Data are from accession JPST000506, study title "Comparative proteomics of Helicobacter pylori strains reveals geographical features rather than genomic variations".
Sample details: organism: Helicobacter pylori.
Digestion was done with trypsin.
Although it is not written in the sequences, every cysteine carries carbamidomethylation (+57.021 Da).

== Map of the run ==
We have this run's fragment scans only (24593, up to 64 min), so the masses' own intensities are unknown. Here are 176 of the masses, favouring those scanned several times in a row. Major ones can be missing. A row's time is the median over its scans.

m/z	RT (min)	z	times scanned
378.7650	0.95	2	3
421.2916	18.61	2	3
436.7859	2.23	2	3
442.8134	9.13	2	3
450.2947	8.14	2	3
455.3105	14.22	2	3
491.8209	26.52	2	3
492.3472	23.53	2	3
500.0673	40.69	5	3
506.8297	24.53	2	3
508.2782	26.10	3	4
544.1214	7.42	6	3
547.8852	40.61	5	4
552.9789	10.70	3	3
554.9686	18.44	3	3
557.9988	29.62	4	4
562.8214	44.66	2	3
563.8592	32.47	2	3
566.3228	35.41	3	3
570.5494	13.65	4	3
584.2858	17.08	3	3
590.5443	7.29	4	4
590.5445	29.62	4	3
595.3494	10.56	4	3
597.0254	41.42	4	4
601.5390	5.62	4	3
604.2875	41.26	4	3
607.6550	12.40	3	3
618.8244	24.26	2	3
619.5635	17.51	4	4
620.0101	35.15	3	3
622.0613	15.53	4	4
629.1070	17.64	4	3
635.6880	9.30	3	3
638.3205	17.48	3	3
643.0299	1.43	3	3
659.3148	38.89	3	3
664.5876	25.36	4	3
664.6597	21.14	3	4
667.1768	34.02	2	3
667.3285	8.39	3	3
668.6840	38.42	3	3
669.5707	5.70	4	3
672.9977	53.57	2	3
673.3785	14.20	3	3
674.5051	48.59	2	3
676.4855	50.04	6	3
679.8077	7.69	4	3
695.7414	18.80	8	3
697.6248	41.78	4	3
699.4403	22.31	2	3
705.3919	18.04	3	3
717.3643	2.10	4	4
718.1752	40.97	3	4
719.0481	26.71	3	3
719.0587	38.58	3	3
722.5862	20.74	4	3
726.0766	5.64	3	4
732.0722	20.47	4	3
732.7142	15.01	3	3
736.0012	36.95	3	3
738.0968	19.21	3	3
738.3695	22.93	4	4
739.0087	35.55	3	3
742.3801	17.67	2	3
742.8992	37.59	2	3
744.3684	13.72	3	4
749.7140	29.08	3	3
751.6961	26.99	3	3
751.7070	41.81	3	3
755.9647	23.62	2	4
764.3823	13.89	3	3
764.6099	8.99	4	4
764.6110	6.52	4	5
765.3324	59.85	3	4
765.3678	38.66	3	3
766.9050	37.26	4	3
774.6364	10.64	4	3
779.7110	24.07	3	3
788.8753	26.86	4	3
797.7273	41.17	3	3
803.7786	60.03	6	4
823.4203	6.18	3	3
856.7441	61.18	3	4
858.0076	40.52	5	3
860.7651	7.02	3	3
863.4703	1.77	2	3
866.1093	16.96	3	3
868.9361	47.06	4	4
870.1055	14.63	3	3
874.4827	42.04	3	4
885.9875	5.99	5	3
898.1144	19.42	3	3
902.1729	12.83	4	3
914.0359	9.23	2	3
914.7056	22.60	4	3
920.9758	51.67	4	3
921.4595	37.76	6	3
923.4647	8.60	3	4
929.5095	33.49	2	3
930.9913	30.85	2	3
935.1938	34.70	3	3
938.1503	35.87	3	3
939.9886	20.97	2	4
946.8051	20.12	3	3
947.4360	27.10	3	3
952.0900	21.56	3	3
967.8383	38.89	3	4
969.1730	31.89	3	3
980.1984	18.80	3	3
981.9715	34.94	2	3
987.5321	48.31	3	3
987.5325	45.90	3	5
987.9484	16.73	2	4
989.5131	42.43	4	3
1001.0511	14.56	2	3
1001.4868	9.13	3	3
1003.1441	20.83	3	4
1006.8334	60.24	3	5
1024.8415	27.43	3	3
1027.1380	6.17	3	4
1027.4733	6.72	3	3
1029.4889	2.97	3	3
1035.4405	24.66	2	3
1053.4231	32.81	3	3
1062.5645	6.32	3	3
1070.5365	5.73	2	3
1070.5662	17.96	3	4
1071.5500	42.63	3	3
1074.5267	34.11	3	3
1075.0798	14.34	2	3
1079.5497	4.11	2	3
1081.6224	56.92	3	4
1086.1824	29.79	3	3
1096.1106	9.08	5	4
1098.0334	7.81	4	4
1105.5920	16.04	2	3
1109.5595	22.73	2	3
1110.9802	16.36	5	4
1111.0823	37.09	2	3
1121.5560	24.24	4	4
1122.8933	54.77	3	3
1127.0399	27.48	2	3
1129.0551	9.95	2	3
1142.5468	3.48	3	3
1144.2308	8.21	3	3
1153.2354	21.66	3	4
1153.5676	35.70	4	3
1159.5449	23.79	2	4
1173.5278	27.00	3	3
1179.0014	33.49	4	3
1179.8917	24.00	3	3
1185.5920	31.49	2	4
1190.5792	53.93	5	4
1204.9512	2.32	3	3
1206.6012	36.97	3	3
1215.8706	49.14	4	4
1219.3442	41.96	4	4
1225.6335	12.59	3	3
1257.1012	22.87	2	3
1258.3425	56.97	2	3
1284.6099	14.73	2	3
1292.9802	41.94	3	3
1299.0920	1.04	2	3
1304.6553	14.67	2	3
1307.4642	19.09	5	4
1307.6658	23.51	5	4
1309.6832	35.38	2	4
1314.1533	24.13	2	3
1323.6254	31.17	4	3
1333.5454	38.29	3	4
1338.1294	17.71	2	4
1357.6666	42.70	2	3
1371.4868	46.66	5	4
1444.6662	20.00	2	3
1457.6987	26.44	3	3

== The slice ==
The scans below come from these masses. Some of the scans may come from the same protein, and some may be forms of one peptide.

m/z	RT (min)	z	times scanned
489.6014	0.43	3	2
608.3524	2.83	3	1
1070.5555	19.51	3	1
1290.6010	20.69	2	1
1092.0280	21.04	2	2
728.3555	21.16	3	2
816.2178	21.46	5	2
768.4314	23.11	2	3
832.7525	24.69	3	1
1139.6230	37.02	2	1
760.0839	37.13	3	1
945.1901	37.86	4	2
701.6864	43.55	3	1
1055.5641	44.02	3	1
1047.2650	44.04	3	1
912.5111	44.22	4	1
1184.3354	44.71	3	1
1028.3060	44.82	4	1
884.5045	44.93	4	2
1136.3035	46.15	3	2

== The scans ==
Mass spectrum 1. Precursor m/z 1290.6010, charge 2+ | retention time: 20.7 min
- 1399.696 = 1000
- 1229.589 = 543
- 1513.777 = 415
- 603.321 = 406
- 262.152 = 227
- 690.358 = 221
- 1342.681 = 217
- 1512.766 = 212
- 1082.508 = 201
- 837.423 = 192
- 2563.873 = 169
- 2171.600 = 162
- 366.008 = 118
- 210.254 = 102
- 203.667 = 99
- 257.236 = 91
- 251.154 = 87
Fragment matches: 262.152 is y2 +SR, 603.321 is y6, 690.358 is y7 +S, 837.423 is y8 +F, 1082.508 is y10 +NM, 1229.589 is y11 +F, 1342.681 is y12 +L, 1399.696 is y13 +G, 1512.766 is y14 +L
Leading candidate: AFFDSNSNNALGLFNMFSGNAVSR (90%)
From: Protein translocase subunit SecY (secY, O25879)

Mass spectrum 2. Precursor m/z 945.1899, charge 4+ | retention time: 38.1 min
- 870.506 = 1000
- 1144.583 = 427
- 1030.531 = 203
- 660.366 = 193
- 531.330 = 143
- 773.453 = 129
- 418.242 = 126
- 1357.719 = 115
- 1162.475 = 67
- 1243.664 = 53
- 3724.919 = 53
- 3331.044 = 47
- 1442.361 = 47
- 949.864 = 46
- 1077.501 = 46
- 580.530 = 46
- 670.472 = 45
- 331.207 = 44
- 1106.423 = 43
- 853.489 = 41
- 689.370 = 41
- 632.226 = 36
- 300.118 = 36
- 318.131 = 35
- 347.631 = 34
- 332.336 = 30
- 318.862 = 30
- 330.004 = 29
Fragment matches: 331.207 is y3 +GVR, 418.242 is y4 +S, 531.330 is y5 +L, 660.366 is y6 +E, 773.453 is y7 +I, 870.506 is y8 +P, 1030.531 is y9 +C, 1144.583 is y10 +N, 1243.664 is y11 +V, 318.131 is b3 +TTD, 853.489 is y8-NH3, 300.118 is b3-H2O
Leading candidate: TTDMNNMCMFDGYTHYLNLVLVNCPIELSGVR (90%)
From: a variant or close relative of Urease accessory protein UreH (ureH, Q09067)

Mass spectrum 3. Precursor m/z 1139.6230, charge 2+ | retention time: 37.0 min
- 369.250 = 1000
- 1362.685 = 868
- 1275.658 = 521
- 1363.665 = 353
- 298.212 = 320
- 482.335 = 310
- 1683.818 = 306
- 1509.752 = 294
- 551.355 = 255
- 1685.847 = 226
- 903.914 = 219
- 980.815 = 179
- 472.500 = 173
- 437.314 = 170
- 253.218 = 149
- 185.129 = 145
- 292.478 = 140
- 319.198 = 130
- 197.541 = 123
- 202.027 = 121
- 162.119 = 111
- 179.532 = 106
Fragment matches: 319.198 is y3 +ATK, 1275.658 is y11, 1362.685 is y12 +S, 1509.752 is y13 +F, 1683.818 is y15 +SS, 185.129 is b2 +IA, 298.212 is b3 +L, 369.250 is b4 +A, 482.335 is b5 +I
Leading candidate: IALAILSSFSPNEFENIIATK (90%)
From: Holliday junction branch migration complex subunit RuvA (ruvA, Q9ZKW9)

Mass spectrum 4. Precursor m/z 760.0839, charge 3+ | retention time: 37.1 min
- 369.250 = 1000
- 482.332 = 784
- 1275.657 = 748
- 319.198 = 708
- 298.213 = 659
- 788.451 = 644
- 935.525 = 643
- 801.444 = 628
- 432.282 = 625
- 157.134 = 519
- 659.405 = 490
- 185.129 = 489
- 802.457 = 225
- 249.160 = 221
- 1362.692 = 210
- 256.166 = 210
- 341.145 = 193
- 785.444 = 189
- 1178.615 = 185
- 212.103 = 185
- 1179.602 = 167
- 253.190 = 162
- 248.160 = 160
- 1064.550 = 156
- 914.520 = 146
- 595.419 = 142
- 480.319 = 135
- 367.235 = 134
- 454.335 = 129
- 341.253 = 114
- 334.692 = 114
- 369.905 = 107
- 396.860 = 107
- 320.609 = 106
Same neutral mass as scan 3, in a different charge state and at about the same time. The peaks in common include that scan's b2, b3, b4, b5, y3, y11 and y12.
Fragment matches: 248.160 is y2 +TK, 319.198 is y3 +A, 432.282 is y4 +I, 659.405 is y6 +NI, 788.451 is y7 +E, 935.525 is y8 +F, 1178.615 is y10 +NE, 1275.657 is y11 +P, 1362.692 is y12 +S, 185.129 is b2 +IA, 298.213 is b3 +L, 369.250 is b4 +A, 482.332 is b5 +I, 595.419 is b6 +L, 157.134 is a2, 341.253 is a4, 454.335 is a5, 212.103 is internal PN, 256.166 is internal ALA, 341.145 is internal PNE
Leading candidate: IALAILSSFSPNEFENIIATK (99%)
From: Holliday junction branch migration complex subunit RuvA (ruvA, Q9ZKW9)

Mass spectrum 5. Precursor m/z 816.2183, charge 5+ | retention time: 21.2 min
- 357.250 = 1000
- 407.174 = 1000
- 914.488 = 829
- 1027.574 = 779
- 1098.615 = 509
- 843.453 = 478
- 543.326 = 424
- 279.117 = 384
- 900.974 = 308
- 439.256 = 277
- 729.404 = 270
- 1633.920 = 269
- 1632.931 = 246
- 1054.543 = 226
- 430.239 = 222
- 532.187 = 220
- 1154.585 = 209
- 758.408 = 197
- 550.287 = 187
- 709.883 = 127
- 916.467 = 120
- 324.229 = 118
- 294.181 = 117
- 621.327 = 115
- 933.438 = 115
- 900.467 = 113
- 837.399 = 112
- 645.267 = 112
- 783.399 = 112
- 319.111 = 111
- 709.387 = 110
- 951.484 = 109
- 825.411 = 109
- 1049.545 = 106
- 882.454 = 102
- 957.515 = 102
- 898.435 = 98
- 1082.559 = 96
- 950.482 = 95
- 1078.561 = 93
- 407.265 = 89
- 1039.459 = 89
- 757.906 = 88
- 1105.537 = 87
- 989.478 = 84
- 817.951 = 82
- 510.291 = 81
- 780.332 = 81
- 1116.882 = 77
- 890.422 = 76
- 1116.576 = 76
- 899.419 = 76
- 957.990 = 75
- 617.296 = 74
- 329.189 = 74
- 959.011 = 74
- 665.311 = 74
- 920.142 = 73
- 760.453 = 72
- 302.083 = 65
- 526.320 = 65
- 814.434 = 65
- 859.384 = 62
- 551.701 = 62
Fragment matches: 357.250 is y3 +PLK, 543.326 is y4 +W, 729.404 is y5 +W, 843.453 is y6 +N, 914.488 is y7 +A, 1027.574 is y8 +L, 1098.615 is y9 +A, 1632.931 is y14, 1054.543 is y27^3, 1116.576 is y29^3 +DA, 279.117 is b2 +MF, 407.174 is b3 +Q, 916.467 is b8, 1116.882 is b30^3, 899.419 is b8-NH3, 324.229 is internal PLL, 439.256 is internal PLLD, 510.291 is internal PLLDA
Leading candidate: MFQPLLDAYTDSTHLDETTHKPPINIALANWWPLK (45%) or MFQPLLDAYTDSTHLDETTHKPPLNIALANWWPLK (45%)
From: Alpha-(1,3)-fucosyltransferase (HG562_05210, A0AAE7TRI6)

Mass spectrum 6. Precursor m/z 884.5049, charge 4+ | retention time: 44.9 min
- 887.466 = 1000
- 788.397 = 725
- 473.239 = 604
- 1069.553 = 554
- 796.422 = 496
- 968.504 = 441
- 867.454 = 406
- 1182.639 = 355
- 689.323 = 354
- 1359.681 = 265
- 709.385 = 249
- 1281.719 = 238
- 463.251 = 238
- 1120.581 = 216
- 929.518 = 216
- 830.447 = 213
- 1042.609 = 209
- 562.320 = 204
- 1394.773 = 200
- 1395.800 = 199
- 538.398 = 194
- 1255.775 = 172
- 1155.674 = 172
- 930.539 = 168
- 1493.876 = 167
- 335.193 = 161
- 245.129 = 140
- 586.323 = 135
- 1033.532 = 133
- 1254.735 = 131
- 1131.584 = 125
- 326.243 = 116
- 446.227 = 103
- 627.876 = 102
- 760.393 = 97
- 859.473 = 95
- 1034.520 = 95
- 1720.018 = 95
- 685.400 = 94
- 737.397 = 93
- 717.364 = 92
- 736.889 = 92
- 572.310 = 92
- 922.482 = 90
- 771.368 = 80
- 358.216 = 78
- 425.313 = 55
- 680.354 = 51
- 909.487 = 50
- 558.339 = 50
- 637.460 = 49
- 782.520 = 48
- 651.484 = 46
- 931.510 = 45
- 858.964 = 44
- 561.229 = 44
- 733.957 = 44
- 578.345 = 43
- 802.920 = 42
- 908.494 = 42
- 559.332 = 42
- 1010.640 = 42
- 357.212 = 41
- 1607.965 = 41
Fragment matches: 335.193 is y3 +TSK, 463.251 is y4 +Q, 562.320 is y5 +V, 709.385 is y6 +F, 796.422 is y7 +S, 867.454 is y8 +A, 968.504 is y9 +T, 1069.553 is y10 +T, 1182.639 is y11 +L, 1281.719 is y12 +V, 1394.773 is y13 +I, 1493.876 is y14 +V, 1720.018 is y16 +LL, 357.212 is b3 +KVE, 689.323 is b6 +SMN, 788.397 is b7 +V, 887.466 is b8 +V, 1131.584 is b10 +PF, 1359.681 is b12 +ID, 680.354 is b12^2, 736.889 is b13^2 +I, 858.964 is b15^2 +ML, 908.494 is b16^2 +V, 446.227 is y4-NH3, 771.368 is b7-NH3, 859.473 is a8, 245.129 is internal PF, 326.243 is internal LVL, 358.216 is internal IML, 425.313 is internal VLLV, 473.239 is internal PFID, 586.323 is internal PFIDI, 717.364 is internal PFIDIM, 737.397 is b13^2 M+1
Leading candidate: KVESMNVVPFIDIMLVLLVIVLTTASFVQTSK (99%)
From: Putative biopolymer transport protein ExbD-like 2 (HP_1446, P64101)

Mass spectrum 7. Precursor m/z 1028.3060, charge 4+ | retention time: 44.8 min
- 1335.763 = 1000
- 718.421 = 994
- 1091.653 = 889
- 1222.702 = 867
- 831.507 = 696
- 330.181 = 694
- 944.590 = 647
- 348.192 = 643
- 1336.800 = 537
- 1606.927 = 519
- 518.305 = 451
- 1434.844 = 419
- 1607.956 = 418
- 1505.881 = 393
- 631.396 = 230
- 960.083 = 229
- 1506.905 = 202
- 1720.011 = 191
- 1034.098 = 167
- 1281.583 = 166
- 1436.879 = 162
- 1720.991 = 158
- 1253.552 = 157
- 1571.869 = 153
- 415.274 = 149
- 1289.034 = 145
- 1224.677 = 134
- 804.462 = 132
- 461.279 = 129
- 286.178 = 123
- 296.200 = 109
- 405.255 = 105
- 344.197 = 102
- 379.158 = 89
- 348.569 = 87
Fragment matches: 518.305 is y5, 631.396 is y6 +L, 718.421 is y7 +S, 831.507 is y8 +I, 944.590 is y9 +L, 1091.653 is y10 +F, 1222.702 is y11 +M, 1335.763 is y12 +L, 1434.844 is y13 +V, 1505.881 is y14 +A, 1606.927 is y15 +T, 1720.011 is y16 +L, 348.192 is b3 +VFT, 461.279 is b4 +I, 330.181 is b3-H2O, 286.178 is internal TIA
Leading candidate: VFTIANFFSSNHDFITGFFVVLTAVLMFLISLGASRK (90%)
From: ATP synthase subunit a (atpB, P56085)

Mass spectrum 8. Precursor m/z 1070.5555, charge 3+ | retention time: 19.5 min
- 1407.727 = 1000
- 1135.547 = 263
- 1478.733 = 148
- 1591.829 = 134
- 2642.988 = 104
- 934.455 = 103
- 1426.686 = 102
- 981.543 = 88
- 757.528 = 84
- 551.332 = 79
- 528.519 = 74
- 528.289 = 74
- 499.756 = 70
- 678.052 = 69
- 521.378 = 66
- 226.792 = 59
Fragment matches: 1407.727 is y12, 1478.733 is y13 +A, 1591.829 is y14 +I, 934.455 is b8, 1135.547 is b10 +SN
Leading candidate: ERVSSDFISNPSSVIIAPDLTFTLENMVK (60%)
From: Glyceraldehyde-3-phosphate dehydrogenase (B0X56_08270, A0ABD6QV55), if the peptide is right

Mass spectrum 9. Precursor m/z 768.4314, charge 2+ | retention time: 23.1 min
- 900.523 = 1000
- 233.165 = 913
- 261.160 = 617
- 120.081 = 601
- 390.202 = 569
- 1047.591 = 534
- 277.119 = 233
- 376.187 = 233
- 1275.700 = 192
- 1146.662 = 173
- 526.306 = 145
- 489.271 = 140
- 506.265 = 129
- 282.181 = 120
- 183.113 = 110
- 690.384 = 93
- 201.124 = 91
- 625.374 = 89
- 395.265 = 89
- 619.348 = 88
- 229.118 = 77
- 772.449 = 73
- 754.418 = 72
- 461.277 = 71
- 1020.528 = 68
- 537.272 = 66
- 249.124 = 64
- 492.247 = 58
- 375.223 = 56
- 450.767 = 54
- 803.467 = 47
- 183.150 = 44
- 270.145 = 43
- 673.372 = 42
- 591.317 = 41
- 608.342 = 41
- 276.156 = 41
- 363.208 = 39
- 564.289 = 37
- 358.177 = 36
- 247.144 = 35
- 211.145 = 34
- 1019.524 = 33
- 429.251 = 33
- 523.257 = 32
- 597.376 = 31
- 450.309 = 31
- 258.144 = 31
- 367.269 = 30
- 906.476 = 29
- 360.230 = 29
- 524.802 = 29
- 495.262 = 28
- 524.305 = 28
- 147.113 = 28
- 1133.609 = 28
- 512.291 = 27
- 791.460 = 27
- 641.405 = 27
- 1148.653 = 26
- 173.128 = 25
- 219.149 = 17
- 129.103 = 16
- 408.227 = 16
Fragment matches: 147.113 is y1 +K, 276.156 is y2 +E, 375.223 is y3 +V, 506.265 is y4 +M, 619.348 is y5 +L, 690.384 is y6 +A, 803.467 is y7 +L, 900.523 is y8 +P, 450.767 is y8^2, 1047.591 is y9 +F, 524.305 is y9^2, 1146.662 is y10 +V, 1275.700 is y11 +E, 261.160 is b2 +LF, 390.202 is b3 +E, 489.271 is b4 +V, 129.103 is y1-H2O, 258.144 is y2-H2O, 233.165 is a2, 461.277 is a4, 183.150 is internal PL-CO, 201.124 is internal EV-CO, 211.145 is internal PL, 219.149 is internal VF-CO, 229.118 is internal EV, 247.144 is internal VF, 249.124 is internal FE-CO, 277.119 is internal FE, 282.181 is internal PLA, 358.177 is internal FEV-H2O, 376.187 is internal FEV, 395.265 is internal PLAL, 429.251 is internal FPLA, 523.257 is internal FEVF, 526.306 is internal PLALM, 625.374 is internal PLALMV, 120.081 is Imm-F, 524.802 is y9^2 M+1
Leading candidate: LFEVFPLALMVEK (99%)
From: Fructose-1,6-bisphosphatase class 1 (fbp, Q9ZJ74)

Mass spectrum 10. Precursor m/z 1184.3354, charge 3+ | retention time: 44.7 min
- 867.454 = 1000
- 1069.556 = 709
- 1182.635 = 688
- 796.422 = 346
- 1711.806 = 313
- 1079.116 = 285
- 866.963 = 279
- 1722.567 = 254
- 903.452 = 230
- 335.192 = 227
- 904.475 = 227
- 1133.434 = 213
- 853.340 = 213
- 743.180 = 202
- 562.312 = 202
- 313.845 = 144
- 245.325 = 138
Against scan 6, this peptide measures about 15.99 Da heavier. Shared peaks include scan 6's y3, y5, y7, y8, y10 and y11. Shifted by that mass, divided by the ion's charge: that scan's b8 to 903.452, b15^2 to 866.963.
Fragment matches: 335.192 is y3 +TSK, 562.312 is y5 +VQ, 796.422 is y7 +SF, 867.454 is y8 +A, 1069.556 is y10 +TT, 1182.635 is y11 +L, 903.452 is b8, 866.963 is b15^2, 1079.116 is b19^2
Leading candidate: KVESM(ox)NVVPFIDIMLVLLVIVLTTASFVQTSK (85%)
From: Putative biopolymer transport protein ExbD-like 2 (HP_1446, P64101)

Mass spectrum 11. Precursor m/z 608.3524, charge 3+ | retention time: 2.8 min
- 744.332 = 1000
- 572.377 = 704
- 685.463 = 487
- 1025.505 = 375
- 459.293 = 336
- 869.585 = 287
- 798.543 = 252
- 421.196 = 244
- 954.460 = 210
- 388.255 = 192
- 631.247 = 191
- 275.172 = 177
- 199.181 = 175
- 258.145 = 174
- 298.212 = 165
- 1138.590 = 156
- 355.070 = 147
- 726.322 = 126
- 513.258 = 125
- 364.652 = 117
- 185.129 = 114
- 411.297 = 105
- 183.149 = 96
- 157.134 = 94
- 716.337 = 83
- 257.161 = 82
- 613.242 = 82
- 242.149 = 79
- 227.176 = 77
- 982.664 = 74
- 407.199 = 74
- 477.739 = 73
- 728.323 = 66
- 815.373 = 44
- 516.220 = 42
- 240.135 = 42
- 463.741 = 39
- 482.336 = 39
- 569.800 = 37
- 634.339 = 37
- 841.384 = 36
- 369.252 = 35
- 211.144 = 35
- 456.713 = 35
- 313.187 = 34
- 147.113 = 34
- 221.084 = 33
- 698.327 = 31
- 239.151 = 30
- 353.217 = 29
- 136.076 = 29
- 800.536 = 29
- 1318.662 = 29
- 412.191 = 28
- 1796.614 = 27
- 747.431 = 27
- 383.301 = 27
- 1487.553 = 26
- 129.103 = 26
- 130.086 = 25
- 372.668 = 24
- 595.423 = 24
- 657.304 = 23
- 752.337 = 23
Fragment matches: 147.113 is y1 +K, 275.172 is y2 +Q, 388.255 is y3 +L, 459.293 is y4 +A, 572.377 is y5 +I, 685.463 is y6 +L, 798.543 is y7 +L, 869.585 is y8 +A, 982.664 is y9 +I, 516.220 is b5, 631.247 is b6 +D, 744.332 is b7 +L, 372.668 is b7^2, 841.384 is b8 +P, 421.196 is b8^2, 954.460 is b9 +I, 477.739 is b9^2, 1025.505 is b10 +A, 513.258 is b10^2, 1138.590 is b11 +L, 569.800 is b11^2, 129.103 is y1-H2O, 130.086 is y1-NH3, 257.161 is y2-H2O, 258.145 is y2-NH3, 613.242 is b6-H2O, 726.322 is b7-H2O, 412.191 is b8-H2O^2, 716.337 is a7, 157.134 is internal IA-CO, 183.149 is internal LP-CO, 185.129 is internal IA, 199.181 is internal LL-CO, 211.144 is internal LP, 227.176 is internal LL, 242.149 is internal LQ, 298.212 is internal IAL, 313.187 is internal ALQ, 411.297 is internal IALL
Leading candidate: SGSHFDLPIALLIALQK (99%)
From: YifB family Mg chelatase-like AAA ATPase (RGC53_02545, A0AAW8XEB4)

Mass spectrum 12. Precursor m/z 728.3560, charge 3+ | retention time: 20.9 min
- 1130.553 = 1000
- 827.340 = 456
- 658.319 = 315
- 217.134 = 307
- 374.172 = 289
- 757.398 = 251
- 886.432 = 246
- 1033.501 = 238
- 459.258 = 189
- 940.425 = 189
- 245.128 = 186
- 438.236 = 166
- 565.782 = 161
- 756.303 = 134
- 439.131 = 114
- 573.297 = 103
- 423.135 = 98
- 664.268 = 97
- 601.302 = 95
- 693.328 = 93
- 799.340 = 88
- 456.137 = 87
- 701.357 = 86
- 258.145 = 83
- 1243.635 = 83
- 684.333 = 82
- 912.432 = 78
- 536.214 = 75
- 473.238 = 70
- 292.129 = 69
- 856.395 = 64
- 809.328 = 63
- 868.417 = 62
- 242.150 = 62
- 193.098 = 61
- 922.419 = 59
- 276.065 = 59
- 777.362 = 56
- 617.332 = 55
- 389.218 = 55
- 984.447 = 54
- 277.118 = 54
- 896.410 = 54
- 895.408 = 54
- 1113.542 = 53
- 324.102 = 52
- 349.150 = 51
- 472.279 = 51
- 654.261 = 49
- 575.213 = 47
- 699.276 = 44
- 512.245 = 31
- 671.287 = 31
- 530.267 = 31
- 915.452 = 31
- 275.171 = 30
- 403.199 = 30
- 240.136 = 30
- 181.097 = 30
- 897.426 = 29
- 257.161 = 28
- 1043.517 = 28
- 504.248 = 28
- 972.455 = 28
Fragment matches: 275.171 is y2 +QK, 438.236 is y3 +Y, 601.302 is y4 +Y, 658.319 is y5 +G, 886.432 is y7 +EV, 1033.501 is y8 +F, 1130.553 is y9 +P, 565.782 is y9^2, 1243.635 is y10 +L, 324.102 is b2 +YC, 439.131 is b3 +D, 699.276 is b5 +FL, 756.303 is b6 +G, 827.340 is b7 +A, 940.425 is b8 +I, 257.161 is y2-H2O, 258.145 is y2-NH3, 868.417 is y7-H2O, 809.328 is b7-H2O, 922.419 is b8-H2O, 671.287 is a5, 912.432 is a8, 217.134 is internal PF-CO, 242.150 is internal LGA, 245.128 is internal PF, 276.065 is internal CD, 277.118 is internal FE, 292.129 is internal YQ, 374.172 is internal PFE, 389.218 is internal FLGA, 423.135 is internal CDF, 473.238 is internal PFEV, 693.328 is internal PFEVGY
Leading candidate: YCDFLGAILPFEVGYYQK (99%)
From: Lipid-A-disaccharide synthase (lpxB, O25537)

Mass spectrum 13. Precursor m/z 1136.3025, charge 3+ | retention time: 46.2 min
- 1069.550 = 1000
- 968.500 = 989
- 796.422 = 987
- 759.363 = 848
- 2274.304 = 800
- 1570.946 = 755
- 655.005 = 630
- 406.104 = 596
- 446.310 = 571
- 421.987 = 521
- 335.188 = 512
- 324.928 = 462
Against scan 6, this peptide measures about 128.10 Da lighter. Recurring here: scan 6's y3, y7, y9 and y10. Moved by the same mass: scan 6's b8 to 759.363 (b7 here).
Fragment matches: 335.188 is y3 +TSK, 796.422 is y7, 968.500 is y9 +TA, 1069.550 is y10 +T, 759.363 is b7, 2274.304 is y21-NH3
Leading candidate: VESMNVVPFIDIMLVLLVIVLTTASFVQTSK (60%)
From: Putative biopolymer transport protein ExbD-like 2 (HP_1446, P64101), if the peptide is right

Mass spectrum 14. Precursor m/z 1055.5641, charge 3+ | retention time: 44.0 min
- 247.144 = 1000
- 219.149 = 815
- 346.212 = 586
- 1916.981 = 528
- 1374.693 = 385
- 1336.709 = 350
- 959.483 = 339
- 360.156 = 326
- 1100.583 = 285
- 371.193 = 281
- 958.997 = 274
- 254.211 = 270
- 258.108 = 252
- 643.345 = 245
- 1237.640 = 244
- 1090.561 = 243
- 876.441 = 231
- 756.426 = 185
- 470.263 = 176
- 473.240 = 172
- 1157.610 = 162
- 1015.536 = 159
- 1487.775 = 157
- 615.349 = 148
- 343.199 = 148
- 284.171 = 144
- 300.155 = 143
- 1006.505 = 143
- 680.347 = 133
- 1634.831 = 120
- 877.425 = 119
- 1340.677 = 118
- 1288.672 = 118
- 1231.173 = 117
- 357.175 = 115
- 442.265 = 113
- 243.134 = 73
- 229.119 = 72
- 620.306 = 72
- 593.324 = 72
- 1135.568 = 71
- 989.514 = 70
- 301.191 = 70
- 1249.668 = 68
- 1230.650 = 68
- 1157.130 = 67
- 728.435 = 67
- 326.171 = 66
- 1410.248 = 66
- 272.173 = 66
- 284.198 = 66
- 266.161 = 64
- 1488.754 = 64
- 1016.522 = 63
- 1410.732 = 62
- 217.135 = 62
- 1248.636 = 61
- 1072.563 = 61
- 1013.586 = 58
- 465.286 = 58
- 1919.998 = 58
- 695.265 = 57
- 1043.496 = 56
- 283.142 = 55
Fragment matches: 272.173 is y2 +PR, 620.306 is y5 +NAY, 876.441 is y8 +GAQ, 989.514 is y9 +L, 1090.561 is y10 +T, 1237.640 is y11 +F, 1374.693 is y12 +H, 1487.775 is y13 +L, 1634.831 is y14 +F, 1916.981 is y17 +PNA, 958.997 is y17^2, 1015.536 is y18^2 +L, 1100.583 is y20^2 +GL, 1157.130 is y21^2 +L, 1230.650 is y22^2 +F, 1336.709 is y24^2 +PD, 1410.248 is y25^2 +F, 247.144 is b2 +VF, 346.212 is b3 +V, 1072.563 is y10-H2O, 219.149 is a2, 283.142 is internal PNA, 284.198 is internal LGL, 343.199 is internal TLGA, 360.156 is internal FPD, 473.240 is internal PDFL, 643.345 is internal PDFLGL, 680.347 is internal PNAFLH
Leading candidate: VFVFPDFLGLLPNAFLHFTLGAQNAYPR (99%)
From: a variant or close relative of Triosephosphate isomerase (tpiA, A0A7K1NY68)

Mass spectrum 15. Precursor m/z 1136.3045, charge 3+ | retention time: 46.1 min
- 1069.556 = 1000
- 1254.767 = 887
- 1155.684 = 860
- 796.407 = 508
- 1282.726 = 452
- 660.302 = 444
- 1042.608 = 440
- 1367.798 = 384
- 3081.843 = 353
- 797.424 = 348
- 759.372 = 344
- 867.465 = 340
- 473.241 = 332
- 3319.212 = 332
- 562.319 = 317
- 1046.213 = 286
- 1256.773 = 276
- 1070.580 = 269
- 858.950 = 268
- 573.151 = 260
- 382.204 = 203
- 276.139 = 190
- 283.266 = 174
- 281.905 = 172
Compared with scan 6, the neutral mass is about 128.10 Da lighter. Shared peaks include that scan's y5, y8 and y10. Shifted by that mass: that scan's b7 to 660.302 (b6 here), b8 to 759.372 (b7 here).
Fragment matches: 562.319 is y5, 867.465 is y8 +ASF, 1069.556 is y10 +TT, 660.302 is b6, 759.372 is b7 +V, 473.241 is internal PFID
Leading candidate: VESMNVVPFIDIMLVLLVIVLTTASFVQTSK (60%)
From: Putative biopolymer transport protein ExbD-like 2 (HP_1446, P64101), if the peptide is right

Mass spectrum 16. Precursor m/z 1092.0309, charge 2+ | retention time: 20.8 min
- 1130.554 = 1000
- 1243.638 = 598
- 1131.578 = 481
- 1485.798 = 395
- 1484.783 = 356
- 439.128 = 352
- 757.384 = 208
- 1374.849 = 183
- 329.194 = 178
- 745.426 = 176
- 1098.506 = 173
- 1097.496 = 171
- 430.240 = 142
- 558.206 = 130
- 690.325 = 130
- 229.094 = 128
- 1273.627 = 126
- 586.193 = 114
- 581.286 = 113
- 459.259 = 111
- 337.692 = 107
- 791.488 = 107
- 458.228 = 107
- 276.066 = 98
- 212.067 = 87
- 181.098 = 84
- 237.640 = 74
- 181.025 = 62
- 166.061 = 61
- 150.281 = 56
Same neutral mass as scan 12, in a different charge state and at about the same time. Shared peaks include that scan's b3, y9 and y10.
Fragment matches: 757.384 is y6, 1130.554 is y9 +PFE, 1243.638 is y10 +L, 1484.783 is y13 +GAI, 439.128 is b3 +YCD, 586.193 is b4 +F, 558.206 is a4, 276.066 is internal CD, 1485.798 is y13 M+1
Leading candidate: YCDFLGAILPFEVGYYQK (90%)
From: Lipid-A-disaccharide synthase (lpxB, O25537)

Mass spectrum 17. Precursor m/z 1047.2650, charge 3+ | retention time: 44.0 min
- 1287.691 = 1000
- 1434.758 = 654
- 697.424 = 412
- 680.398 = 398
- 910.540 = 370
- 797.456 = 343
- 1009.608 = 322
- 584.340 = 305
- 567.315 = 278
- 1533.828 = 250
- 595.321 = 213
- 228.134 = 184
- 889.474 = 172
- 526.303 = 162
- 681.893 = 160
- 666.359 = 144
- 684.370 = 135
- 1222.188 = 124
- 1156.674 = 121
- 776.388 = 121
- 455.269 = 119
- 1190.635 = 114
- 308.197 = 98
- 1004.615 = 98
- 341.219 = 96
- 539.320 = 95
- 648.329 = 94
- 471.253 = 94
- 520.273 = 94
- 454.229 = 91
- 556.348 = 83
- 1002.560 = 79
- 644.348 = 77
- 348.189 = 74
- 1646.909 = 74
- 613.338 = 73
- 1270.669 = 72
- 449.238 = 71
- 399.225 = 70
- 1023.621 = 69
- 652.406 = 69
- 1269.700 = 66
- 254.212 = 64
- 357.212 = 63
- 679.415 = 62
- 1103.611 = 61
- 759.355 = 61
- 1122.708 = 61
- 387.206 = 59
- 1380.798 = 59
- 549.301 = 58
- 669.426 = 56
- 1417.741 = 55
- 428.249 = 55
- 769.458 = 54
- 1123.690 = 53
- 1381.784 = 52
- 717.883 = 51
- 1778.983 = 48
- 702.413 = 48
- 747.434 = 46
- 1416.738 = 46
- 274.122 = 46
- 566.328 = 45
Fragment matches: 348.189 is y3 +SNK, 449.238 is y4 +T, 520.273 is y5 +A, 648.329 is y6 +Q, 776.388 is y7 +Q, 889.474 is y8 +L, 1002.560 is y9 +I, 1103.611 is y10 +T, 1190.635 is y11 +S, 1287.691 is y12 +P, 644.348 is y12^2, 1434.758 is y13 +F, 717.883 is y13^2, 1533.828 is y14 +V, 1646.909 is y15 +L, 1222.188 is y23^2, 228.134 is b2 +LN, 341.219 is b3 +L, 428.249 is b4 +S, 584.340 is b6 +GV, 697.424 is b7 +I, 1004.615 is b10 +PPI, 1380.798 is b14, 759.355 is y7-NH3, 1270.669 is y12-NH3, 1416.738 is y13-H2O, 1417.741 is y13-NH3, 566.328 is b6-H2O, 567.315 is b6-NH3, 679.415 is b7-H2O, 680.398 is b7-NH3, 556.348 is a6, 669.426 is a7, 308.197 is internal IPP, 357.212 is internal LSGV, 399.225 is internal PSTI, 455.269 is internal PPIF, 526.303 is internal PPIFA, 613.338 is internal PPIFAS
Leading candidate: LNLSGVIPPIFASALLVFPSTILQQATSNK (99%)
From: Protein translocase subunit SecY (secY, O25879)

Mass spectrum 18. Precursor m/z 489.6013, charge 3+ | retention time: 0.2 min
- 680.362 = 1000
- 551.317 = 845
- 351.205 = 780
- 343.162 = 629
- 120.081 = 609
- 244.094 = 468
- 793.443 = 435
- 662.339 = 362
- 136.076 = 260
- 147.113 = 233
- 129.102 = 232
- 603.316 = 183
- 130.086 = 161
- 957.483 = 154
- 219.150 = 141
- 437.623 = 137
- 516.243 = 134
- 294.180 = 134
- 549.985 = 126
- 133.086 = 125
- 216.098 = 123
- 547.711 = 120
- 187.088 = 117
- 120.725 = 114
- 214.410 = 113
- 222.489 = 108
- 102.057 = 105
Fragment matches: 147.113 is y1 +K, 294.180 is y2 +F, 351.205 is y3 +G, 551.317 is y5 +SL, 680.362 is y6 +E, 793.443 is y7 +L, 244.094 is b2 +NE, 343.162 is b3 +V, 603.316 is b5 +FL, 129.102 is y1-H2O, 130.086 is y1-NH3, 216.098 is a2, 102.057 is Imm-E, 120.081 is Imm-F
Leading candidate: NEVFLALESLGFK (99%)
From: Holliday junction branch migration complex subunit RuvA (ruvA, Q9ZKW9)

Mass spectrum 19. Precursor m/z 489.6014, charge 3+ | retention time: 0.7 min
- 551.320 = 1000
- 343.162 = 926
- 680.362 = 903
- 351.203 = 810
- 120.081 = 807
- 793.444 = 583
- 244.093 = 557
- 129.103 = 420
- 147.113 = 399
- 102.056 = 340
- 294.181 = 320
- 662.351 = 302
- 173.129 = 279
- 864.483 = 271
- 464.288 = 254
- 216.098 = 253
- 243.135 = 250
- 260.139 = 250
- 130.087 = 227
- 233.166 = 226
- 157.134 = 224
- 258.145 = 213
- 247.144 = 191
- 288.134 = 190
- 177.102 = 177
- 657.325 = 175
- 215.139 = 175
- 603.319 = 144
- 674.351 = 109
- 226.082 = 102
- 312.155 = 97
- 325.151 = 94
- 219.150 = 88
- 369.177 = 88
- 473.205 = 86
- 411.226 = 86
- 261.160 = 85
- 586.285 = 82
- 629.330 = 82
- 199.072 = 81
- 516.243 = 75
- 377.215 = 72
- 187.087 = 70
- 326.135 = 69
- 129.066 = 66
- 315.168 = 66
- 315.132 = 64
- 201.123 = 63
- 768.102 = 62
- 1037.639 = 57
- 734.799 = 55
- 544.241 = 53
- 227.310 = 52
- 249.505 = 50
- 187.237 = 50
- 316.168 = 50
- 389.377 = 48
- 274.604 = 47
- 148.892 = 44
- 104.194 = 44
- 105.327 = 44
The same precursor as scan 18. Shared peaks include scan 18's b3, b5, y1, y2, y3, y5, y6 and y7.
Fragment matches: 147.113 is y1 +K, 294.181 is y2 +F, 351.203 is y3 +G, 464.288 is y4 +L, 551.320 is y5 +S, 680.362 is y6 +E, 793.444 is y7 +L, 864.483 is y8 +A, 244.093 is b2 +NE, 343.162 is b3 +V, 603.319 is b5 +FL, 674.351 is b6 +A, 129.103 is y1-H2O, 130.087 is y1-NH3, 662.351 is y6-H2O, 226.082 is b2-H2O, 325.151 is b3-H2O, 326.135 is b3-NH3, 473.205 is b4-NH3, 586.285 is b5-NH3, 657.325 is b6-NH3, 216.098 is a2, 315.168 is a3, 173.129 is internal SL-CO, 201.123 is internal SL, 215.139 is internal LE-CO, 219.150 is internal VF-CO, 233.166 is internal FL-CO, 243.135 is internal LE, 247.144 is internal VF, 258.145 is internal SLG, 261.160 is internal FL, 102.056 is Imm-E, 120.081 is Imm-F
Leading candidate: NEVFLALESLGFK (99%)
From: Holliday junction branch migration complex subunit RuvA (ruvA, Q9ZKW9)

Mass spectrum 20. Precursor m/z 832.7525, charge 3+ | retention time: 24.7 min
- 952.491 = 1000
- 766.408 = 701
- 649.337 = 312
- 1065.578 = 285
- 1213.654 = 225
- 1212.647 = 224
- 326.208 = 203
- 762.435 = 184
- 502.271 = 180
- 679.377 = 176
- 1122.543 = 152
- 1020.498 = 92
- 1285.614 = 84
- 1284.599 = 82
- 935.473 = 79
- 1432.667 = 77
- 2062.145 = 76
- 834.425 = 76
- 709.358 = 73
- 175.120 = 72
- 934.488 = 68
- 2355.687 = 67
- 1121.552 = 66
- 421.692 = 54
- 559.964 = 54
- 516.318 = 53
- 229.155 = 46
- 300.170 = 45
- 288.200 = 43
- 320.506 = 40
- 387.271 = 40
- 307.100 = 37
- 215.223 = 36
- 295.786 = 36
Fragment matches: 175.120 is y1 +R, 288.200 is y2 +L, 387.271 is y3 +V, 516.318 is y4 +E, 679.377 is y5 +Y, 766.408 is y6 +S, 952.491 is y7 +W, 1065.578 is y8 +L, 1212.647 is y9 +F, 709.358 is b6, 935.473 is b8 +PE, 1121.552 is b9 +W, 1284.599 is b10 +Y, 934.488 is y7-H2O, 300.170 is internal LW, 1213.654 is y9 M+1, 1285.614 is b10 M+1
Leading candidate: TPPHIYPEWYFLWSYEVLR (99%)
From: Cytochrome bc complex cytochrome b subunit (RGC53_03880, A0AAW8XF19)

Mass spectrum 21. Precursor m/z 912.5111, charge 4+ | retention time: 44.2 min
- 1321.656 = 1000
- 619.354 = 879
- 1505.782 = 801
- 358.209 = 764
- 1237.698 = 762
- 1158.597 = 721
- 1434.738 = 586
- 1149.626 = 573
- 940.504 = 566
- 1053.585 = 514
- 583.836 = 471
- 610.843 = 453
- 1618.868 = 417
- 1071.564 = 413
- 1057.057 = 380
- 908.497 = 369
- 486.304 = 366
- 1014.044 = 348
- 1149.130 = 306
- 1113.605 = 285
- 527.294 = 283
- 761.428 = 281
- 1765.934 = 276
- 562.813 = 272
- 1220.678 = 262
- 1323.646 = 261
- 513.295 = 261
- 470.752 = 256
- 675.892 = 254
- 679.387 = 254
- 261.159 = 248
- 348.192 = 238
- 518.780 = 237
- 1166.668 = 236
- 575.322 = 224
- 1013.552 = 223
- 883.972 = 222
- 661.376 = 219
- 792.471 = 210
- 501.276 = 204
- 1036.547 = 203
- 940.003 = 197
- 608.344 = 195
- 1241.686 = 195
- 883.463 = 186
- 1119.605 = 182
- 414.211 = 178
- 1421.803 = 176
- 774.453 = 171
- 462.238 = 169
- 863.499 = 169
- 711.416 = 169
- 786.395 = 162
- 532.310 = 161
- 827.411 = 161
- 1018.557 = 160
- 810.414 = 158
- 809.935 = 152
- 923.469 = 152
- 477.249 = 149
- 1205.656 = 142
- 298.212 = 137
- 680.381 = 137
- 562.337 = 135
Fragment matches: 261.159 is y2 +NK, 358.209 is y3 +P, 486.304 is y4 +K, 761.428 is y6 +FQ, 908.497 is y7 +F, 1071.564 is y8 +Y, 1158.597 is y9 +S, 1321.656 is y10 +Y, 1434.738 is y11 +L, 1505.782 is y12 +A, 1618.868 is y13 +I, 809.935 is y13^2, 1765.934 is y14 +F, 883.463 is y14^2, 940.003 is y15^2 +L, 1013.552 is y16^2 +F, 1057.057 is y17^2 +S, 1113.605 is y18^2 +L, 1149.130 is y19^2 +A, 1205.656 is y20^2 +I, 827.411 is b7, 414.211 is b7^2, 940.504 is b8 +L, 470.752 is b8^2, 1053.585 is b9 +I, 527.294 is b9^2, 1166.668 is b10 +L, 583.836 is b10^2, 1237.698 is b11 +A, 619.354 is b11^2, 675.892 is b12^2 +I, 1421.803 is b13 +A, 711.416 is b13^2, 923.469 is b8-NH3, 462.238 is b8-NH3^2, 1036.547 is b9-NH3, 518.780 is b9-NH3^2, 1149.626 is b10-NH3, 575.322 is b10-NH3^2, 1220.678 is b11-NH3, 610.843 is b11-NH3^2, 298.212 is internal ILA, 348.192 is internal LSF, 883.972 is y14^2 M+1
Leading candidate: NNNTNIRLILAIALSFLFIALYSYFFQKPNK (99%)
From: Membrane protein insertase YidC (yidC, A0A7K1NZM4)

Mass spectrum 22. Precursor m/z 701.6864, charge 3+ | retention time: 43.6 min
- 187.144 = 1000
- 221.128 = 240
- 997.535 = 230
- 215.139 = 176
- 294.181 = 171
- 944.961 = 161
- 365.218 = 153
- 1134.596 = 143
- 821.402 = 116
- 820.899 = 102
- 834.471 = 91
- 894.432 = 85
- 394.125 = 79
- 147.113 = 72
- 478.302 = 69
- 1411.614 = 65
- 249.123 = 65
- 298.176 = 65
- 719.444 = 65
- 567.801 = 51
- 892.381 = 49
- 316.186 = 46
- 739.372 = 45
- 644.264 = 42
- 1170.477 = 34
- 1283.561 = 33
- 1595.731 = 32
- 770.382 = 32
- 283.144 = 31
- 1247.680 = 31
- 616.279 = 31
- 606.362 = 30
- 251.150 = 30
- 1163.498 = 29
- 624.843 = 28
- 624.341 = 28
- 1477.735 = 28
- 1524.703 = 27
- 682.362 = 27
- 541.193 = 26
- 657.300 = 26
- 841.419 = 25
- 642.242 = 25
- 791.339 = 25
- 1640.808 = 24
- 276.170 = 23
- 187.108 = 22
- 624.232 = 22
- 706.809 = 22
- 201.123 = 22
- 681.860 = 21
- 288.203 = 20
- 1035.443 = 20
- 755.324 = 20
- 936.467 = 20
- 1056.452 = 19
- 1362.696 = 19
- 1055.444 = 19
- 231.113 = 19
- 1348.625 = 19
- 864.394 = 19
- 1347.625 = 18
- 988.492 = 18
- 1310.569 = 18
Fragment matches: 147.113 is y1 +K, 294.181 is y2 +F, 365.218 is y3 +A, 478.302 is y4 +I, 606.362 is y5 +Q, 719.444 is y6 +L, 834.471 is y7 +D, 997.535 is y8 +Y, 1134.596 is y9 +H, 567.801 is y9^2, 1247.680 is y10 +L, 624.341 is y10^2, 1362.696 is y11 +D, 681.860 is y11^2, 1477.735 is y12 +D, 739.372 is y12^2, 1640.808 is y13 +Y, 820.899 is y13^2, 894.432 is y14^2 +F, 944.961 is y15^2 +T, 215.139 is b2 +TL, 316.186 is b3 +T, 276.170 is y2-H2O, 298.176 is b3-H2O, 187.144 is a2, 221.128 is internal TF-CO, 231.113 is internal TF-H2O, 249.123 is internal TF, 251.150 is internal LH, 394.125 is internal YDD, 541.193 is internal FYDD, 624.843 is y10^2 M+1, 682.362 is y11^2 M+1, 821.402 is y13^2 M+1
Leading candidate: TLTFYDDLHYDLQIAFK (99%)
From: Membrane protein insertase YidC (yidC, A0A7K1NZM4)

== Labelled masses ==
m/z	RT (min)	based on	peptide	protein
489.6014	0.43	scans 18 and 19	NEVFLALESLGFK	ruvA
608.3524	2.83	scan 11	SGSHFDLPIALLIALQK	YifB family Mg chelatase-like AAA ATPase (A0AAW8XEB4)
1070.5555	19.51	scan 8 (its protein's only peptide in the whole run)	ERVSSDFISNPSSVIIAPDLTFTLENMVK (uncertain)	Glyceraldehyde-3-phosphate dehydrogenase (A0ABD6QV55), if the peptide is right (rests on one peptide)
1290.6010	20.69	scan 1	AFFDSNSNNALGLFNMFSGNAVSR	secY
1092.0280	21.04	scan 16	YCDFLGAILPFEVGYYQK	lpxB
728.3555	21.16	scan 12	YCDFLGAILPFEVGYYQK	lpxB
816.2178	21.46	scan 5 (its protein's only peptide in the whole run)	MFQPLLDAYTDSTHLDETTHKPPINIALANWWPLK (I or L uncertain)	Alpha-(1,3)-fucosyltransferase (A0AAE7TRI6) (rests on one peptide)
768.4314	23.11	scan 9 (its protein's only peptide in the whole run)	LFEVFPLALMVEK	fbp (rests on one peptide)
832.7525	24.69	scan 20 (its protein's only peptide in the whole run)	TPPHIYPEWYFLWSYEVLR	Cytochrome bc complex cytochrome b subunit (A0AAW8XF19) (rests on one peptide)
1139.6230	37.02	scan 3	IALAILSSFSPNEFENIIATK	ruvA
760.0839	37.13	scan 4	IALAILSSFSPNEFENIIATK	ruvA
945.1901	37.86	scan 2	TTDMNNMCMFDGYTHYLNLVLVNCPIELSGVR	a variant or close relative of ureH
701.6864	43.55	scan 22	TLTFYDDLHYDLQIAFK	yidC
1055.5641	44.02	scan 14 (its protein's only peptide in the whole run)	VFVFPDFLGLLPNAFLHFTLGAQNAYPR	a variant or close relative of tpiA (rests on one peptide)
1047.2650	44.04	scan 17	LNLSGVIPPIFASALLVFPSTILQQATSNK	secY
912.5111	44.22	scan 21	NNNTNIRLILAIALSFLFIALYSYFFQKPNK	yidC
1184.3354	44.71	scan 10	KVESM(ox)NVVPFIDIMLVLLVIVLTTASFVQTSK	HP_1446
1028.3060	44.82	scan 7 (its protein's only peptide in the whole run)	VFTIANFFSSNHDFITGFFVVLTAVLMFLISLGASRK	atpB (rests on one peptide)
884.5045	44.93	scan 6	KVESMNVVPFIDIMLVLLVIVLTTASFVQTSK	HP_1446
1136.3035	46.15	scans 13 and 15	VESMNVVPFIDIMLVLLVIVLTTASFVQTSK (uncertain)	HP_1446, if the peptide is right

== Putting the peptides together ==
- Scans 1 and 17: 2 peptides of Protein translocase subunit SecY (secY, O25879). These scans cover residues 37-60 and 255-284 of its 420 residues.
- Scans 3, 4, 18 and 19: 2 peptides of Holliday junction branch migration complex subunit RuvA (ruvA, Q9ZKW9). These scans cover residues 84-104 and 141-153 of its 183 residues.
- Scans 21 and 22: 2 peptides of Membrane protein insertase YidC (yidC, A0A7K1NZM4). These scans cover residues 4-34 and 184-200 of its 546 residues.